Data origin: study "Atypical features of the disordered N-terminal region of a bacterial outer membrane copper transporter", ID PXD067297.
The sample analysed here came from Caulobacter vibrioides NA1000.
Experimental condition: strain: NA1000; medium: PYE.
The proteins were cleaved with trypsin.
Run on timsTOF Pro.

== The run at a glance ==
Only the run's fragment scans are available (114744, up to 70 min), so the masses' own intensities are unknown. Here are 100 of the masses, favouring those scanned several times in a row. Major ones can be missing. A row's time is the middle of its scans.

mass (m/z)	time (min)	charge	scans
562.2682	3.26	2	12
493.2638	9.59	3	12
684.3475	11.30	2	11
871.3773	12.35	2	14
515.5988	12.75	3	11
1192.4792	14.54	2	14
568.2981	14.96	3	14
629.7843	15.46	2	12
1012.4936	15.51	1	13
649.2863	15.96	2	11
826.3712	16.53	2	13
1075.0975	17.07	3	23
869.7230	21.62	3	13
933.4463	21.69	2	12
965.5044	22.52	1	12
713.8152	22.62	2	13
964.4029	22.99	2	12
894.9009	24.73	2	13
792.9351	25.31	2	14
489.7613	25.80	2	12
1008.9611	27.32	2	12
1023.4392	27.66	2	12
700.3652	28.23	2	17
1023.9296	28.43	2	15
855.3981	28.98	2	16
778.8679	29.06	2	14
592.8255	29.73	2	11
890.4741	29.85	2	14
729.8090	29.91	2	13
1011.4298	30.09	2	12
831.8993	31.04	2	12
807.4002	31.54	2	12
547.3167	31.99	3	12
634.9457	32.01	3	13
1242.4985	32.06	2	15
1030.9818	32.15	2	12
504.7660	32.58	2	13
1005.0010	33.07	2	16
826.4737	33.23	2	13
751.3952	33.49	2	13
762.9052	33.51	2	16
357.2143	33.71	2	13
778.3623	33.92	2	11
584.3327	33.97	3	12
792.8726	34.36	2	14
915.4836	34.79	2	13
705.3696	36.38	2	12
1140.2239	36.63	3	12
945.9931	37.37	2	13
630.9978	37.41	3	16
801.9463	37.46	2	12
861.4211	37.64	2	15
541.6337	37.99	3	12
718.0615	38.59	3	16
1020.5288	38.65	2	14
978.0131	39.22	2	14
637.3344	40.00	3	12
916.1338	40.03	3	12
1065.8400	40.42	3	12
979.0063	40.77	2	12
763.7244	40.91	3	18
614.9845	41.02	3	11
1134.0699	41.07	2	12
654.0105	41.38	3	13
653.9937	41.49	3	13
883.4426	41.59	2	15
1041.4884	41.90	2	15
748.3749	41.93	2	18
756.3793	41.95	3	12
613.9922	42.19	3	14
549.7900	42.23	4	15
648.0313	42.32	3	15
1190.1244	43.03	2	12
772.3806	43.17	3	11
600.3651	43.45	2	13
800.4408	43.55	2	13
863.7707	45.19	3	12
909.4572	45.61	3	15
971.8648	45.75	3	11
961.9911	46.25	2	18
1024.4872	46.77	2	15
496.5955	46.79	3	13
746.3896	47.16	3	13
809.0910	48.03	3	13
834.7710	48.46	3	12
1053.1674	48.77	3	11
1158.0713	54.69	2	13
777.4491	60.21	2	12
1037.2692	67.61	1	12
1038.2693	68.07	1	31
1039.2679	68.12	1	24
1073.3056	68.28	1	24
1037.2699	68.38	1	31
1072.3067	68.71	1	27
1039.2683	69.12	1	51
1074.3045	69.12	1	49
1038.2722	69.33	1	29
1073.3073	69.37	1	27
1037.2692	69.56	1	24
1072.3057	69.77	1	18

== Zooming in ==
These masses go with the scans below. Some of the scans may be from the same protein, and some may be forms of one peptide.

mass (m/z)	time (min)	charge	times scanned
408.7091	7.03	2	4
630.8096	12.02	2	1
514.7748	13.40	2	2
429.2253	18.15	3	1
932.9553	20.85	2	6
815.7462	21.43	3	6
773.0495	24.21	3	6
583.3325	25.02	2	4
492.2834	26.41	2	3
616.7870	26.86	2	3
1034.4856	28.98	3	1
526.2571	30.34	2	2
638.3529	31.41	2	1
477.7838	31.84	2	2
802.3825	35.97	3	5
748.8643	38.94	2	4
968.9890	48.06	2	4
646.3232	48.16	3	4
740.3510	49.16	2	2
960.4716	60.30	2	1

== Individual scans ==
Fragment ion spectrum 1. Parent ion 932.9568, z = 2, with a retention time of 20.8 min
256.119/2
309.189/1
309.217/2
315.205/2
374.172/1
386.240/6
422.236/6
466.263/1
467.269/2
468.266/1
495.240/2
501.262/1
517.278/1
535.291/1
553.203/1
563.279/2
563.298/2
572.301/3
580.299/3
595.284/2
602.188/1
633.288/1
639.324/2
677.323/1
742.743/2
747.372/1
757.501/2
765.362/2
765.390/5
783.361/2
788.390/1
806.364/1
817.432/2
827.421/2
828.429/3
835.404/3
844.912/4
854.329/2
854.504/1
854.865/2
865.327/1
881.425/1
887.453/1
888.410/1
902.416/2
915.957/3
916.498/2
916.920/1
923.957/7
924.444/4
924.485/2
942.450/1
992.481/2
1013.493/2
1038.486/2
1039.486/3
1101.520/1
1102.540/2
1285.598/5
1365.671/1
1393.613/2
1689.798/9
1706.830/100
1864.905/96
Putative IDs:
- GTPPLNGQSADGPTADAPAK [99%]
Peak assignments:
315.205	y3
386.240	y4
422.236	int(PPLN)
466.263	b5
501.262	y5
563.279	b6-NH3
572.301	y6
580.299	b6
747.372	b8-H2O
765.390	b8
827.421	y9
828.429	y9 isotope
835.404	b9-NH3
844.912	y18-H2O++
923.957	prec-H2O++
924.444	prec-NH3++
942.450	y10
1013.493	y11
1038.486	b11
1285.598	y14
1689.798	y18-NH3
1706.830	y18
1864.905	prec

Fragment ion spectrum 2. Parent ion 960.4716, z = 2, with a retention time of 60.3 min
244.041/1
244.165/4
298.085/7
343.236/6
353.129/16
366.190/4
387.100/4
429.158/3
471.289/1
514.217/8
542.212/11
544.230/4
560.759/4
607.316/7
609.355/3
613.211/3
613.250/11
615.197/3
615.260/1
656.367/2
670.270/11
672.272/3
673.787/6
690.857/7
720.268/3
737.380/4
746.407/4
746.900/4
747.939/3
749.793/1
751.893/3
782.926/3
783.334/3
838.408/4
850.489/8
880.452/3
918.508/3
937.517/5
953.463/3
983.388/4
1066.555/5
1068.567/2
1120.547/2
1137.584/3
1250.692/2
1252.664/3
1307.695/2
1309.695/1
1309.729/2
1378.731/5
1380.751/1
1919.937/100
Putative IDs:
- C[Pyro-carbamidomethyl]GPMLAGLAESLEHGAVPK [65%]
Peak assignments:
244.165	y2
298.085	b3
343.236	y3
471.289	y5
514.217	a5
542.212	b5
613.250	b6
670.270	b7
737.380	y7
746.407	y15++
850.489	y8
880.452	y18-NH3++
937.517	y9
1066.555	y10
1120.547	y11-NH3
1137.584	y11
1250.692	y12
1307.695	y13
1378.731	y14
1919.937	prec

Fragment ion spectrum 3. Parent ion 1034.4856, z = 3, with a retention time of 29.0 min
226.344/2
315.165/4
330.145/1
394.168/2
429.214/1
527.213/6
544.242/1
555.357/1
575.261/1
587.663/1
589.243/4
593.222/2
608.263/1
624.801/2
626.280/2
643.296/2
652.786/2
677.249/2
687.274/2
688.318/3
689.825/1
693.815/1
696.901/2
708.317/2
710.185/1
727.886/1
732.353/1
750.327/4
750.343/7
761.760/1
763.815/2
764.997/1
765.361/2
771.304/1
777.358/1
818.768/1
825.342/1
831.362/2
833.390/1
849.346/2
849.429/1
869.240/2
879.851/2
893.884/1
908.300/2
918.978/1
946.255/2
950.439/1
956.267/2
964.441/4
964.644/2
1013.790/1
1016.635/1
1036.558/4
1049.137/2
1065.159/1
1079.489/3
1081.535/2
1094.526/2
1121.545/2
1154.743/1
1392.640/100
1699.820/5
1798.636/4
Putative IDs:
- VFGMLDSGEFGPWGTKAFASVSYQNYDK [60%]
Peak assignments:
652.786	y11-NH3++
688.318	y12-NH3++
750.343	b7
964.441	b18++
1392.640	y12

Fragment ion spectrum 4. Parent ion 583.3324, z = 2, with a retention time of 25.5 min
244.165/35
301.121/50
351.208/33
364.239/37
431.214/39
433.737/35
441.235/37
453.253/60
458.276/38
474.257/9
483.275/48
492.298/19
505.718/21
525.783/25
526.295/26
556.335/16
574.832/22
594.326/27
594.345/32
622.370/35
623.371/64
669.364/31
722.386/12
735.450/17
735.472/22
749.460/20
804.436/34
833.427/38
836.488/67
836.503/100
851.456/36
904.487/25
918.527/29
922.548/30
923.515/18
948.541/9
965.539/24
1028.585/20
Putative IDs:
- TVETLLHGAPK [50%]
- TVETILHGAPK [50%]
Peak assignments under the best match:
244.165	y2
431.214	b4
483.275	y9++
526.295	b5-H2O
622.370	y6
735.450	y7
836.503	y8
851.456	b8
904.487	b9-H2O
965.539	y9

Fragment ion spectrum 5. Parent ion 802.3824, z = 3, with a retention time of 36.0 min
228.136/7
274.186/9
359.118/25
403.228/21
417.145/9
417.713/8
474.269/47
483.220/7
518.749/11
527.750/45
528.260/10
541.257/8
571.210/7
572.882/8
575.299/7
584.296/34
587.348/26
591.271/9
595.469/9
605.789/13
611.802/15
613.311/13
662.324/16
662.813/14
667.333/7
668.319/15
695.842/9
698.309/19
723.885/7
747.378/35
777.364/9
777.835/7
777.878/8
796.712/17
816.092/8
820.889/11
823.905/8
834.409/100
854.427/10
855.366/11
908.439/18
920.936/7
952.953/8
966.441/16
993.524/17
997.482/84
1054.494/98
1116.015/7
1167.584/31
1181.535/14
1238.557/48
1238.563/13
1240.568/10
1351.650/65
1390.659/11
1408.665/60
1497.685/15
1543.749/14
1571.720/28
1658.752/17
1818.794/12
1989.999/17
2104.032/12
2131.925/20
Putative IDs:
- DADGGPGKPISEGGLGYSC[Carbamidomethyl]LAEVR [99%]
Peak assignments:
274.186	y2
359.118	b4
403.228	y3
417.713	y7++
474.269	y4
518.749	y9-H2O++
527.750	y9++
541.257	int(PISEGG)
584.296	y10++
587.348	y5
591.271	b13++
695.842	b16-H2O++
698.309	b8
747.378	y6
796.712	prec-NH3+++
820.889	b18-H2O++
834.409	y7
854.427	y16++
908.439	b10
966.441	b20++
997.482	y8
1054.494	y9
1116.015	b23++
1167.584	y10
1181.535	b13
1238.563	b14
1351.650	b15
1390.659	b16-H2O
1408.665	b16
1497.685	y14
1571.720	b17
1658.752	b18
1818.794	b19
1989.999	y19
2104.032	y21
2131.925	b22

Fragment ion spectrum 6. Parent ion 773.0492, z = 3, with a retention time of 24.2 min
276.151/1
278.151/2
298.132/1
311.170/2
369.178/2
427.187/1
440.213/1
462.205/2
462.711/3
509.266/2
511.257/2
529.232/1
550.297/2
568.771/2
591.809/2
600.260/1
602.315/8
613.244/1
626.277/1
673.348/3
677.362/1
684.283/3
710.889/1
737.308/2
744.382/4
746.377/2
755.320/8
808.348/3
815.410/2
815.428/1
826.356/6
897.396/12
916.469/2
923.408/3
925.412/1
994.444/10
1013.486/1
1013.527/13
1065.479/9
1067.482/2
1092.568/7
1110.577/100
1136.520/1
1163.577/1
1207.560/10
Putative IDs:
- AAPAEADEAAPAAAPPTAAAPAASEK [99%]
Peak assignments:
276.151	y2
311.170	b4
369.178	int(APAE)
440.213	b5
511.257	b6
602.315	y6
613.244	int(PAEADE)
626.277	b7
673.348	y7
737.308	b8-H2O
744.382	y8
755.320	b8
808.348	b9-H2O
815.428	y9
826.356	b9
897.396	b10
916.469	y10
994.444	b11
1013.527	y11
1065.479	b12
1092.568	y12-H2O
1110.577	y12
1136.520	b13
1207.560	b14

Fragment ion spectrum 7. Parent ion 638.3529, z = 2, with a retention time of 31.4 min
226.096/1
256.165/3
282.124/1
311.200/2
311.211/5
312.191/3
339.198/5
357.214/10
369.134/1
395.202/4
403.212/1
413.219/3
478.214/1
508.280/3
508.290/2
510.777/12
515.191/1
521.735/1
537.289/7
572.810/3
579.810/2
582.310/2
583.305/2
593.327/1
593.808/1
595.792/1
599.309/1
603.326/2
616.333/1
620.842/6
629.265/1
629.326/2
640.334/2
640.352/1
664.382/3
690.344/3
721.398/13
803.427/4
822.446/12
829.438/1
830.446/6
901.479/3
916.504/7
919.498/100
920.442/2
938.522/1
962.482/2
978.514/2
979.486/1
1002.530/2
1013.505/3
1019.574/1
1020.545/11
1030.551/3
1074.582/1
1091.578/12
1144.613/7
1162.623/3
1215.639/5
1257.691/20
Putative IDs:
- IAATPTGGVLGYR [99%]
Peak assignments:
256.165	b3
339.198	b4-H2O
357.214	b4
395.202	y3
403.212	y8-NH3++
508.290	y4
510.777	y10++
537.289	y11-H2O++
572.810	y12-H2O++
664.382	y6
721.398	y7
822.446	y8
901.479	y9-H2O
919.498	y9
938.522	b11
1002.530	y10-H2O
1020.545	y10
1091.578	y11
1144.613	y12-H2O
1162.623	y12

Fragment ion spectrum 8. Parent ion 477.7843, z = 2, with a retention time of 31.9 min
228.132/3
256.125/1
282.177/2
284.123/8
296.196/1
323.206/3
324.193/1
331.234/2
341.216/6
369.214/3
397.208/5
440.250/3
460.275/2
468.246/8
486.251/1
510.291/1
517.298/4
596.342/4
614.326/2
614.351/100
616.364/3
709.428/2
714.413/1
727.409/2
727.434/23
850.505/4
Putative IDs:
- NLIPGELAK [99%]
Peak assignments:
228.132	b2
284.123	int(PGE)
323.206	b3-H2O
324.193	b3-NH3
331.234	y3
341.216	b3
397.208	int(IPGE)
460.275	y4
468.246	int(PGELA)
517.298	y5
596.342	y6-H2O
614.351	y6
709.428	y7-H2O
727.434	y7

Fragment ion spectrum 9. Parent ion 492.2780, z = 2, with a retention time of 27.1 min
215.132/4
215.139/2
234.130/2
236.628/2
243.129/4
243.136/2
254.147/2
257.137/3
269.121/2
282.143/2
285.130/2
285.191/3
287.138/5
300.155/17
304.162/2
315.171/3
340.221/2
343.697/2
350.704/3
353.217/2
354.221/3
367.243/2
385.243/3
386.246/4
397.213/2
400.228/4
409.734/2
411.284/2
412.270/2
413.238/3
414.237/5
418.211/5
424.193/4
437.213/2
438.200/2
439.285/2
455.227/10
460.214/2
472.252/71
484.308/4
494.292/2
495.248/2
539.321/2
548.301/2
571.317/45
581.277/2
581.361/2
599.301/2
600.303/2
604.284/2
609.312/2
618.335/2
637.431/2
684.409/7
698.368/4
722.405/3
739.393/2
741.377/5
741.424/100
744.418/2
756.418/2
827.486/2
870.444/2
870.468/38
Putative IDs:
- LEGLVPAER [99%]
Peak assignments:
215.139	a2
236.628	y4++
243.136	b2
282.143	b3-H2O
287.138	y2-NH3
300.155	b3
304.162	y2
385.243	a4
413.238	b4
455.227	y4-NH3
472.252	y4
494.292	b5-H2O
571.317	y5
684.409	y6
741.424	y7
870.468	y8

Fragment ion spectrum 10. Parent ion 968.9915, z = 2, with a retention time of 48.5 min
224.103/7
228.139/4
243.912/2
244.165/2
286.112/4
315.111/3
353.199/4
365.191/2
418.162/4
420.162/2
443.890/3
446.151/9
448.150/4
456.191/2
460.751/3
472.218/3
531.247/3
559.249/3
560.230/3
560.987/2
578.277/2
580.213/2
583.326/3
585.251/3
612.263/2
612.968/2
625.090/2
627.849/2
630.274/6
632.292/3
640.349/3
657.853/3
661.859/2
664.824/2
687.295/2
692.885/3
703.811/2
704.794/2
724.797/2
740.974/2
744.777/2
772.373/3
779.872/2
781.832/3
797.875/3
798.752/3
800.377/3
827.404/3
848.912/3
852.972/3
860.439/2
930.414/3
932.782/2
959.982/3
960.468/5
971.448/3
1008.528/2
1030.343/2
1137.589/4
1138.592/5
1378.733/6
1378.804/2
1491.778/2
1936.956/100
Putative IDs:
- C[Carbamidomethyl]GPMLAGLAESLEHGAVPK [90%]
Peak assignments:
244.165	y2
315.111	b3
446.151	b4
612.263	b6-H2O
630.274	b6
687.295	b7
797.875	b16++
800.377	b8
959.982	prec-H2O++
960.468	prec-NH3++
1137.589	y11
1138.592	y11 isotope
1378.733	y14
1936.956	prec

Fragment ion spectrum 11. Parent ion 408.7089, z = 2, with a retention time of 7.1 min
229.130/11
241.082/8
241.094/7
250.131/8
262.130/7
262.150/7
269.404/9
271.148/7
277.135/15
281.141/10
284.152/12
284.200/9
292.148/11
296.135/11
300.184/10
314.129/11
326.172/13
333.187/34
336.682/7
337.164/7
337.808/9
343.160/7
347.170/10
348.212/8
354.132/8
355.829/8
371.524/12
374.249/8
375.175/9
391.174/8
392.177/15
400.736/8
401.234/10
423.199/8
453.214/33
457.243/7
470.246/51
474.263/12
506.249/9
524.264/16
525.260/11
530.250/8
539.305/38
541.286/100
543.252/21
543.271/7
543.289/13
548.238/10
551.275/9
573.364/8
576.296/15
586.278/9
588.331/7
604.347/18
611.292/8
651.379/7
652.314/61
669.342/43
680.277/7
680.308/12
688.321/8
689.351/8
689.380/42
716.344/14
Putative IDs:
- FQAHASR [95%]
Peak assignments:
262.150	y2
271.148	y5++
296.135	int(HAS)
326.172	y6-H2O++
333.187	y3
347.170	b3
453.214	y4-NH3
470.246	y4
524.264	y5-NH3
541.286	y5
652.314	y6-NH3
669.342	y6

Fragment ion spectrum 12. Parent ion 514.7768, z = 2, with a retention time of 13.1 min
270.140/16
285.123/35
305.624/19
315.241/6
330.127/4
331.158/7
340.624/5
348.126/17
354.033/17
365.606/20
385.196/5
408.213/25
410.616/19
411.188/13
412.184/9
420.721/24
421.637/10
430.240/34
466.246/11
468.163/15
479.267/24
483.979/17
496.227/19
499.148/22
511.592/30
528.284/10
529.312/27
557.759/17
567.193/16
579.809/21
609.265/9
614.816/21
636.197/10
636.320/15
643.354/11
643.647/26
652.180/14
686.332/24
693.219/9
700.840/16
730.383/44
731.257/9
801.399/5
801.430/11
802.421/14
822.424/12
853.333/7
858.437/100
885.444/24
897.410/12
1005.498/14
Putative IDs:
- AVGASNVSPAR [99%]
Peak assignments:
420.721	y9-H2O++
430.240	y4
479.267	y10++
529.312	y5
643.354	y6
730.383	y7
801.430	y8
858.437	y9

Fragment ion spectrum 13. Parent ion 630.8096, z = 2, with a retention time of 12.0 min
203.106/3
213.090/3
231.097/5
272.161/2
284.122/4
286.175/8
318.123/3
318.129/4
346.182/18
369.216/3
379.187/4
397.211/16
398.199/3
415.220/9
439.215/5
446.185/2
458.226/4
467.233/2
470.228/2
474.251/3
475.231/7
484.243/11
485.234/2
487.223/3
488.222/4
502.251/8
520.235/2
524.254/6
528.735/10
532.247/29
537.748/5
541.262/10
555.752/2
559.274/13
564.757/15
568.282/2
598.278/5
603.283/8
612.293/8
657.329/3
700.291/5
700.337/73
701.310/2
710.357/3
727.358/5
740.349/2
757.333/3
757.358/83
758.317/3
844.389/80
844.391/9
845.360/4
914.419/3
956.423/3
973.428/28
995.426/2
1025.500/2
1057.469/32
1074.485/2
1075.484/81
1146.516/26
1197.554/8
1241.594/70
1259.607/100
Putative IDs: no confident match
Several fragments fit a peptide of similar m/z: LATESGPAGEGGGR [z=2] - b3 286.175, y4 346.182, b4 415.220, b5 502.251, y6 532.247, b6 559.274, y7 603.283, y8 700.337, b8 727.358, y9 757.358, y10 844.391, y11 973.428, y12 1074.485

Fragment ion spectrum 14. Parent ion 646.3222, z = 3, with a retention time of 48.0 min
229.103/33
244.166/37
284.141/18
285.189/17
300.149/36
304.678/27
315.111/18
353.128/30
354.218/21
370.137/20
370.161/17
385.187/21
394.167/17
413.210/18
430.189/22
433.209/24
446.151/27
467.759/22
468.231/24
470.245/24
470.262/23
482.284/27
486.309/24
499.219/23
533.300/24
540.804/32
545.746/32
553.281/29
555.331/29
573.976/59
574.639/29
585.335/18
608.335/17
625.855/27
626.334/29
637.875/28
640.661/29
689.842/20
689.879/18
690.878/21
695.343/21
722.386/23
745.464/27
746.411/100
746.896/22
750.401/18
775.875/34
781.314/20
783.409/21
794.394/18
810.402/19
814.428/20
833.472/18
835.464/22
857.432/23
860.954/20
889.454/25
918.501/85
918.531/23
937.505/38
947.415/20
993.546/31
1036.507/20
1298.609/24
Same neutral mass as scan 10, in a different charge state. Shared peaks include scan 10's b3, b4 and y2.
Putative IDs:
- C[Carbamidomethyl]GPMLAGLAESLEHGAVPK [90%]
Peak assignments:
244.166	y2
304.678	y6++
315.111	b3
446.151	b4
573.976	y17+++
746.411	y15++
937.505	y9

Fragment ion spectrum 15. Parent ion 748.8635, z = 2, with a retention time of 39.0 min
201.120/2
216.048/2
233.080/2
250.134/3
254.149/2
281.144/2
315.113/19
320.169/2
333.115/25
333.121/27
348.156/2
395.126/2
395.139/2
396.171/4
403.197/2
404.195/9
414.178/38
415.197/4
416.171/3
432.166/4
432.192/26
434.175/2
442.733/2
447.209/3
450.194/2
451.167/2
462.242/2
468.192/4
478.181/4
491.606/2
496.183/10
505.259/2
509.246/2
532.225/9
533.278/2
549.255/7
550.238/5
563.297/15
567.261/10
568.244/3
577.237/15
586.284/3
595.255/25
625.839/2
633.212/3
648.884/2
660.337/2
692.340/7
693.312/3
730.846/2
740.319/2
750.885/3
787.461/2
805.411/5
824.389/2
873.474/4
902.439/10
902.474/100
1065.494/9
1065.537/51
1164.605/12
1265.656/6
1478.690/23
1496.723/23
Putative IDs:
- C[Carbamidomethyl]ATVYPIETWTR [99%]
Peak assignments:
315.113	b3-H2O
333.121	b3
404.195	a4
414.178	b4-H2O
432.192	b4
442.733	y7-H2O++
462.242	y3
533.278	y8++
563.297	y4
567.261	a5
577.237	b5-H2O
595.255	b5
660.337	y11-NH3++
692.340	y5
805.411	y6
902.474	y7
1065.537	y8
1164.605	y9
1265.656	y10
1496.723	prec

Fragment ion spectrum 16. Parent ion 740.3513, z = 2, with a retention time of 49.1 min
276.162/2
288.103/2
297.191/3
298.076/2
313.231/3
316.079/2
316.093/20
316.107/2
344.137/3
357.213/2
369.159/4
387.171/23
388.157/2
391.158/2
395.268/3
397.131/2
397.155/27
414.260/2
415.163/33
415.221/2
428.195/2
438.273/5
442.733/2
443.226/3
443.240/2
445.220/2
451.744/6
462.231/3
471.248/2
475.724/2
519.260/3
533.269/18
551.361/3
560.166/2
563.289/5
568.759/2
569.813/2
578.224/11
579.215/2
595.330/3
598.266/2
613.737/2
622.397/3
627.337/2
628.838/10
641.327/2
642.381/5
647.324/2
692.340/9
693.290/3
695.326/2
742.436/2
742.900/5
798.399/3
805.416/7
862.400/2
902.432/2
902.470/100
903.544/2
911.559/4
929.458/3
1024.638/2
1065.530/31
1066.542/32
Against scan 15, this peptide measures about 17.02 Da lighter. The peaks in common include scan 15's y4, y5, y6, y7, y8 and y8++. Shifted by that mass: that scan's b3 to 316.093, b4 to 415.163, b5 to 578.224.
Putative IDs:
- C[Pyro-carbamidomethyl]ATVYPIETWTR [70%]
Peak assignments:
276.162	y2
288.103	a3
316.093	b3
387.171	a4
397.155	b4-H2O
415.163	b4
442.733	y7-H2O++
443.226	y7-NH3++
445.220	y3-NH3
451.744	y7++
533.269	y8++
563.289	y4
578.224	b5
692.340	y5
805.416	y6
902.470	y7
1065.530	y8
1066.542	y8 isotope

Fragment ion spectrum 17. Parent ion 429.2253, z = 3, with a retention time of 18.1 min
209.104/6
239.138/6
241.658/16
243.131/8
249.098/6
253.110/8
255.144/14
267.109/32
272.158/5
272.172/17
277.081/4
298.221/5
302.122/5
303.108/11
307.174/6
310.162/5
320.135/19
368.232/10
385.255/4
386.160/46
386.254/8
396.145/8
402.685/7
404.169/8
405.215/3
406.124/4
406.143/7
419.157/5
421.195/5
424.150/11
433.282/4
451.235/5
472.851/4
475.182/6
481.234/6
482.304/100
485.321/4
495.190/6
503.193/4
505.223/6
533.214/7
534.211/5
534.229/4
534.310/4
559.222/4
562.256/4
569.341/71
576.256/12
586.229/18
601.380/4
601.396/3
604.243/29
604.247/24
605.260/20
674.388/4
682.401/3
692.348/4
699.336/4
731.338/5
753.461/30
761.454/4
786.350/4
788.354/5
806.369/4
Putative IDs:
- HEHEALSPLPR [99%]
Peak assignments:
241.658	y4++
249.098	b2-H2O
255.144	y2-NH3
267.109	b2
272.158	int(ALS)
272.172	y2
368.232	y3-NH3
385.255	y3
386.160	b3-H2O
402.685	b7++
404.169	b3
482.304	y4
533.214	b4
569.341	y5
576.256	a5
586.229	b5-H2O
604.247	b5
753.461	y7
786.350	b7-H2O

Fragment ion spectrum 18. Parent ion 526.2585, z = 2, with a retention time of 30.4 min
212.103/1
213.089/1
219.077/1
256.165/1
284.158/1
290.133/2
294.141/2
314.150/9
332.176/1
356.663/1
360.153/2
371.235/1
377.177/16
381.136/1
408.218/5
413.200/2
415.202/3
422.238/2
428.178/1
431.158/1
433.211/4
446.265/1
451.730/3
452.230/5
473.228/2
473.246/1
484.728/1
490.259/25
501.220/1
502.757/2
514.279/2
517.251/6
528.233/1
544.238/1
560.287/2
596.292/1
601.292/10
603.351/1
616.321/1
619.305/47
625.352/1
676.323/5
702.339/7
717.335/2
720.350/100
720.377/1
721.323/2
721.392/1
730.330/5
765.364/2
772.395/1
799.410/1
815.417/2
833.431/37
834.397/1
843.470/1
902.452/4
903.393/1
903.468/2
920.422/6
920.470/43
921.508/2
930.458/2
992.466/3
Putative IDs:
- MSLTELSDR [99%]
Peak assignments:
219.077	b2
314.150	b3-H2O
360.153	y3-NH3
377.177	y3
408.218	y7-H2O++
415.202	b4-H2O
433.211	b4
451.730	y8-H2O++
452.230	y8-NH3++
473.228	y4-NH3
490.259	y4
517.251	prec-H2O++
544.238	b5-H2O
601.292	y5-H2O
619.305	y5
702.339	y6-H2O
720.350	y6
815.417	y7-H2O
833.431	y7
902.452	y8-H2O
920.470	y8

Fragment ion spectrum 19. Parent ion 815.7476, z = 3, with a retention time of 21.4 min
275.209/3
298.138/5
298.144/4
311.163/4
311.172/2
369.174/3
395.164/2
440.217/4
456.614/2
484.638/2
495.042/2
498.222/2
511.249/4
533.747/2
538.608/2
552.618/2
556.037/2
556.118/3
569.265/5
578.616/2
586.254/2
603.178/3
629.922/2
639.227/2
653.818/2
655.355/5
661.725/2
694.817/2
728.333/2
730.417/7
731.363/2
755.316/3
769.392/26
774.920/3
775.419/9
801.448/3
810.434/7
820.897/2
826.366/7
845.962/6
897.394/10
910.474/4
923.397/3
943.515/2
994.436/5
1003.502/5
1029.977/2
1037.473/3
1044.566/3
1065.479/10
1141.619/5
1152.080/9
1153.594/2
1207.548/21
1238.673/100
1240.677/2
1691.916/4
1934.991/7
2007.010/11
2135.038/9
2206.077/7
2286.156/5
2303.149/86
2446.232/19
Relative to scan 6, this peptide measures about 128.10 Da heavier. Recurring here: scan 6's b5, b6, b8, b9, b10, b11, b12 and b14. Moved by the same mass: scan 6's y6 to 730.417 (y7 here), y7 to 801.448 (y8 here), y9 to 943.515 (y10 here), y10 to 1044.566 (y11 here), y11 to 1141.619 (y12 here).
Putative IDs:
- AAPAEADEAAPAAAPPTAAAPAASEKK [99%]
Peak assignments:
275.209	y2
298.138	int(PAE)
311.172	b4
369.174	int(APAE)
440.217	b5
511.249	b6
655.355	y14++
730.417	y7
755.316	b8
774.920	y17++
801.448	y8
810.434	y18++
826.366	b9
845.962	y19++
897.394	b10
910.474	y20++
943.515	y10
994.436	b11
1003.502	y22++
1044.566	y11
1065.479	b12
1141.619	y12
1152.080	y25++
1207.548	b14
1238.673	y13
1934.991	y21
2135.038	y23
2206.077	y24
2286.156	y25-NH3
2303.149	y25

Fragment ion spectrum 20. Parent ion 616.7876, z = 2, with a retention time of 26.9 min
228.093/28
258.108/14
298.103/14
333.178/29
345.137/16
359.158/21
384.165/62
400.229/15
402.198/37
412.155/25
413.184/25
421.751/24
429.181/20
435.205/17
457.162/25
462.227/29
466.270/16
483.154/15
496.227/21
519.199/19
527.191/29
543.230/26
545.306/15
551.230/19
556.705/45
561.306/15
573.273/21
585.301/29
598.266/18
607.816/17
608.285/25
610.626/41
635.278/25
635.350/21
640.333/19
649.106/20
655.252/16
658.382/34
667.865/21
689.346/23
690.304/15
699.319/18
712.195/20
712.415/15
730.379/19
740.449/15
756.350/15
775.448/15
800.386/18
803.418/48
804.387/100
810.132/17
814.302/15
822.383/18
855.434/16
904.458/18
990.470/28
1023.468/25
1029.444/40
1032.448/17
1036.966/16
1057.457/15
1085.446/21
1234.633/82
Putative IDs:
- ANGWDAGLDTGR [90%]
Peak assignments:
412.155	b4-NH3
429.181	b4
527.191	b5-NH3
561.306	y5
608.285	prec-NH3++
655.252	b7-NH3
689.346	y7
804.387	y8
990.470	y9

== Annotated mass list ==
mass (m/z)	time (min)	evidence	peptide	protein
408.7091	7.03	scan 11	FQAHASR	FAD assembly factor SdhE (A0A0H3CAN3)
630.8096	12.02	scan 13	unlabelled	-
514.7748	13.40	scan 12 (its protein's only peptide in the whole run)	AVGASNVSPAR	Aldo-keto reductase (A0A0H3CBB2) (rests on one peptide)
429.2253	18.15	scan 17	HEHEALSPLPR	Fumarylacetoacetase superfamily protein (A0A0H3CB03)
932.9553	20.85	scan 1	GTPPLNGQSADGPTADAPAK	Uncharacterized protein (A0A0H3C5I4)
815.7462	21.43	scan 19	AAPAEADEAAPAAAPPTAAAPAASEKK	Uncharacterized protein (A0A0H3C5I4)
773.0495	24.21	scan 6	AAPAEADEAAPAAAPPTAAAPAASEK	Uncharacterized protein (A0A0H3C5I4)
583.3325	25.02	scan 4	TVETLLHGAPK (I or L uncertain)	Fumarylacetoacetase superfamily protein (A0A0H3CB03)
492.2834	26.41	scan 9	LEGLVPAER	NlpC/P60 family protein (A0A0H3CC60)
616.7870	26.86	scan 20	ANGWDAGLDTGR	Porin (A0A0H3CBY4)
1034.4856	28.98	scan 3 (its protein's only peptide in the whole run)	VFGMLDSGEFGPWGTKAFASVSYQNYDK (uncertain)	TonB-dependent receptor (A0A258DDX0), if the peptide is right (rests on one peptide)
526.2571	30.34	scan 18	MSLTELSDR	Cro/CI-family transcriptional regulator (A0A0H3C636)
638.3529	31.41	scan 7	IAATPTGGVLGYR	NlpC/P60 family protein (A0A0H3CC60)
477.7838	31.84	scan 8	NLIPGELAK	Fumarylacetoacetase superfamily protein (A0A0H3CB03)
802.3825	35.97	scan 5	DADGGPGKPISEGGLGYSC[Carbamidomethyl]LAEVR	Fumarylacetoacetase superfamily protein (A0A0H3CB03)
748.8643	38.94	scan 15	C[Carbamidomethyl]ATVYPIETWTR	Uncharacterized protein (A0A0H3C5I4)
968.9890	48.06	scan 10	C[Carbamidomethyl]GPMLAGLAESLEHGAVPK	Fumarylacetoacetase superfamily protein (A0A0H3CB03)
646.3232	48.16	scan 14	C[Carbamidomethyl]GPMLAGLAESLEHGAVPK	Fumarylacetoacetase superfamily protein (A0A0H3CB03)
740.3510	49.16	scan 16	C[Pyro-carbamidomethyl]ATVYPIETWTR (uncertain)	Uncharacterized protein (A0A0H3C5I4), if the peptide is right
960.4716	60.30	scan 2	C[Pyro-carbamidomethyl]GPMLAGLAESLEHGAVPK (uncertain)	Fumarylacetoacetase superfamily protein (A0A0H3CB03), if the peptide is right

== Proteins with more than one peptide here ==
- Scans 1, 6, 15 and 19: 4 peptides of Uncharacterized protein (CCNA_00765, A0A0H3C5I4). These scans cover residues 35-46 and 50-96 of its 96 residues. Scan 16 may belong here too.
- Scans 4, 5, 8, 10, 14 and 17: 5 peptides of Fumarylacetoacetase superfamily protein (CCNA_02614, A0A0H3CB03). These scans cover residues 44-62, 66-76, 174-182 and 268-302 of its 335 residues. Scan 2 may belong here too.
- Scans 7 and 9: 2 peptides of NlpC/P60 family protein (CCNA_03031, A0A0H3CC60). These scans cover residues 20-28 and 265-277 of its 279 residues.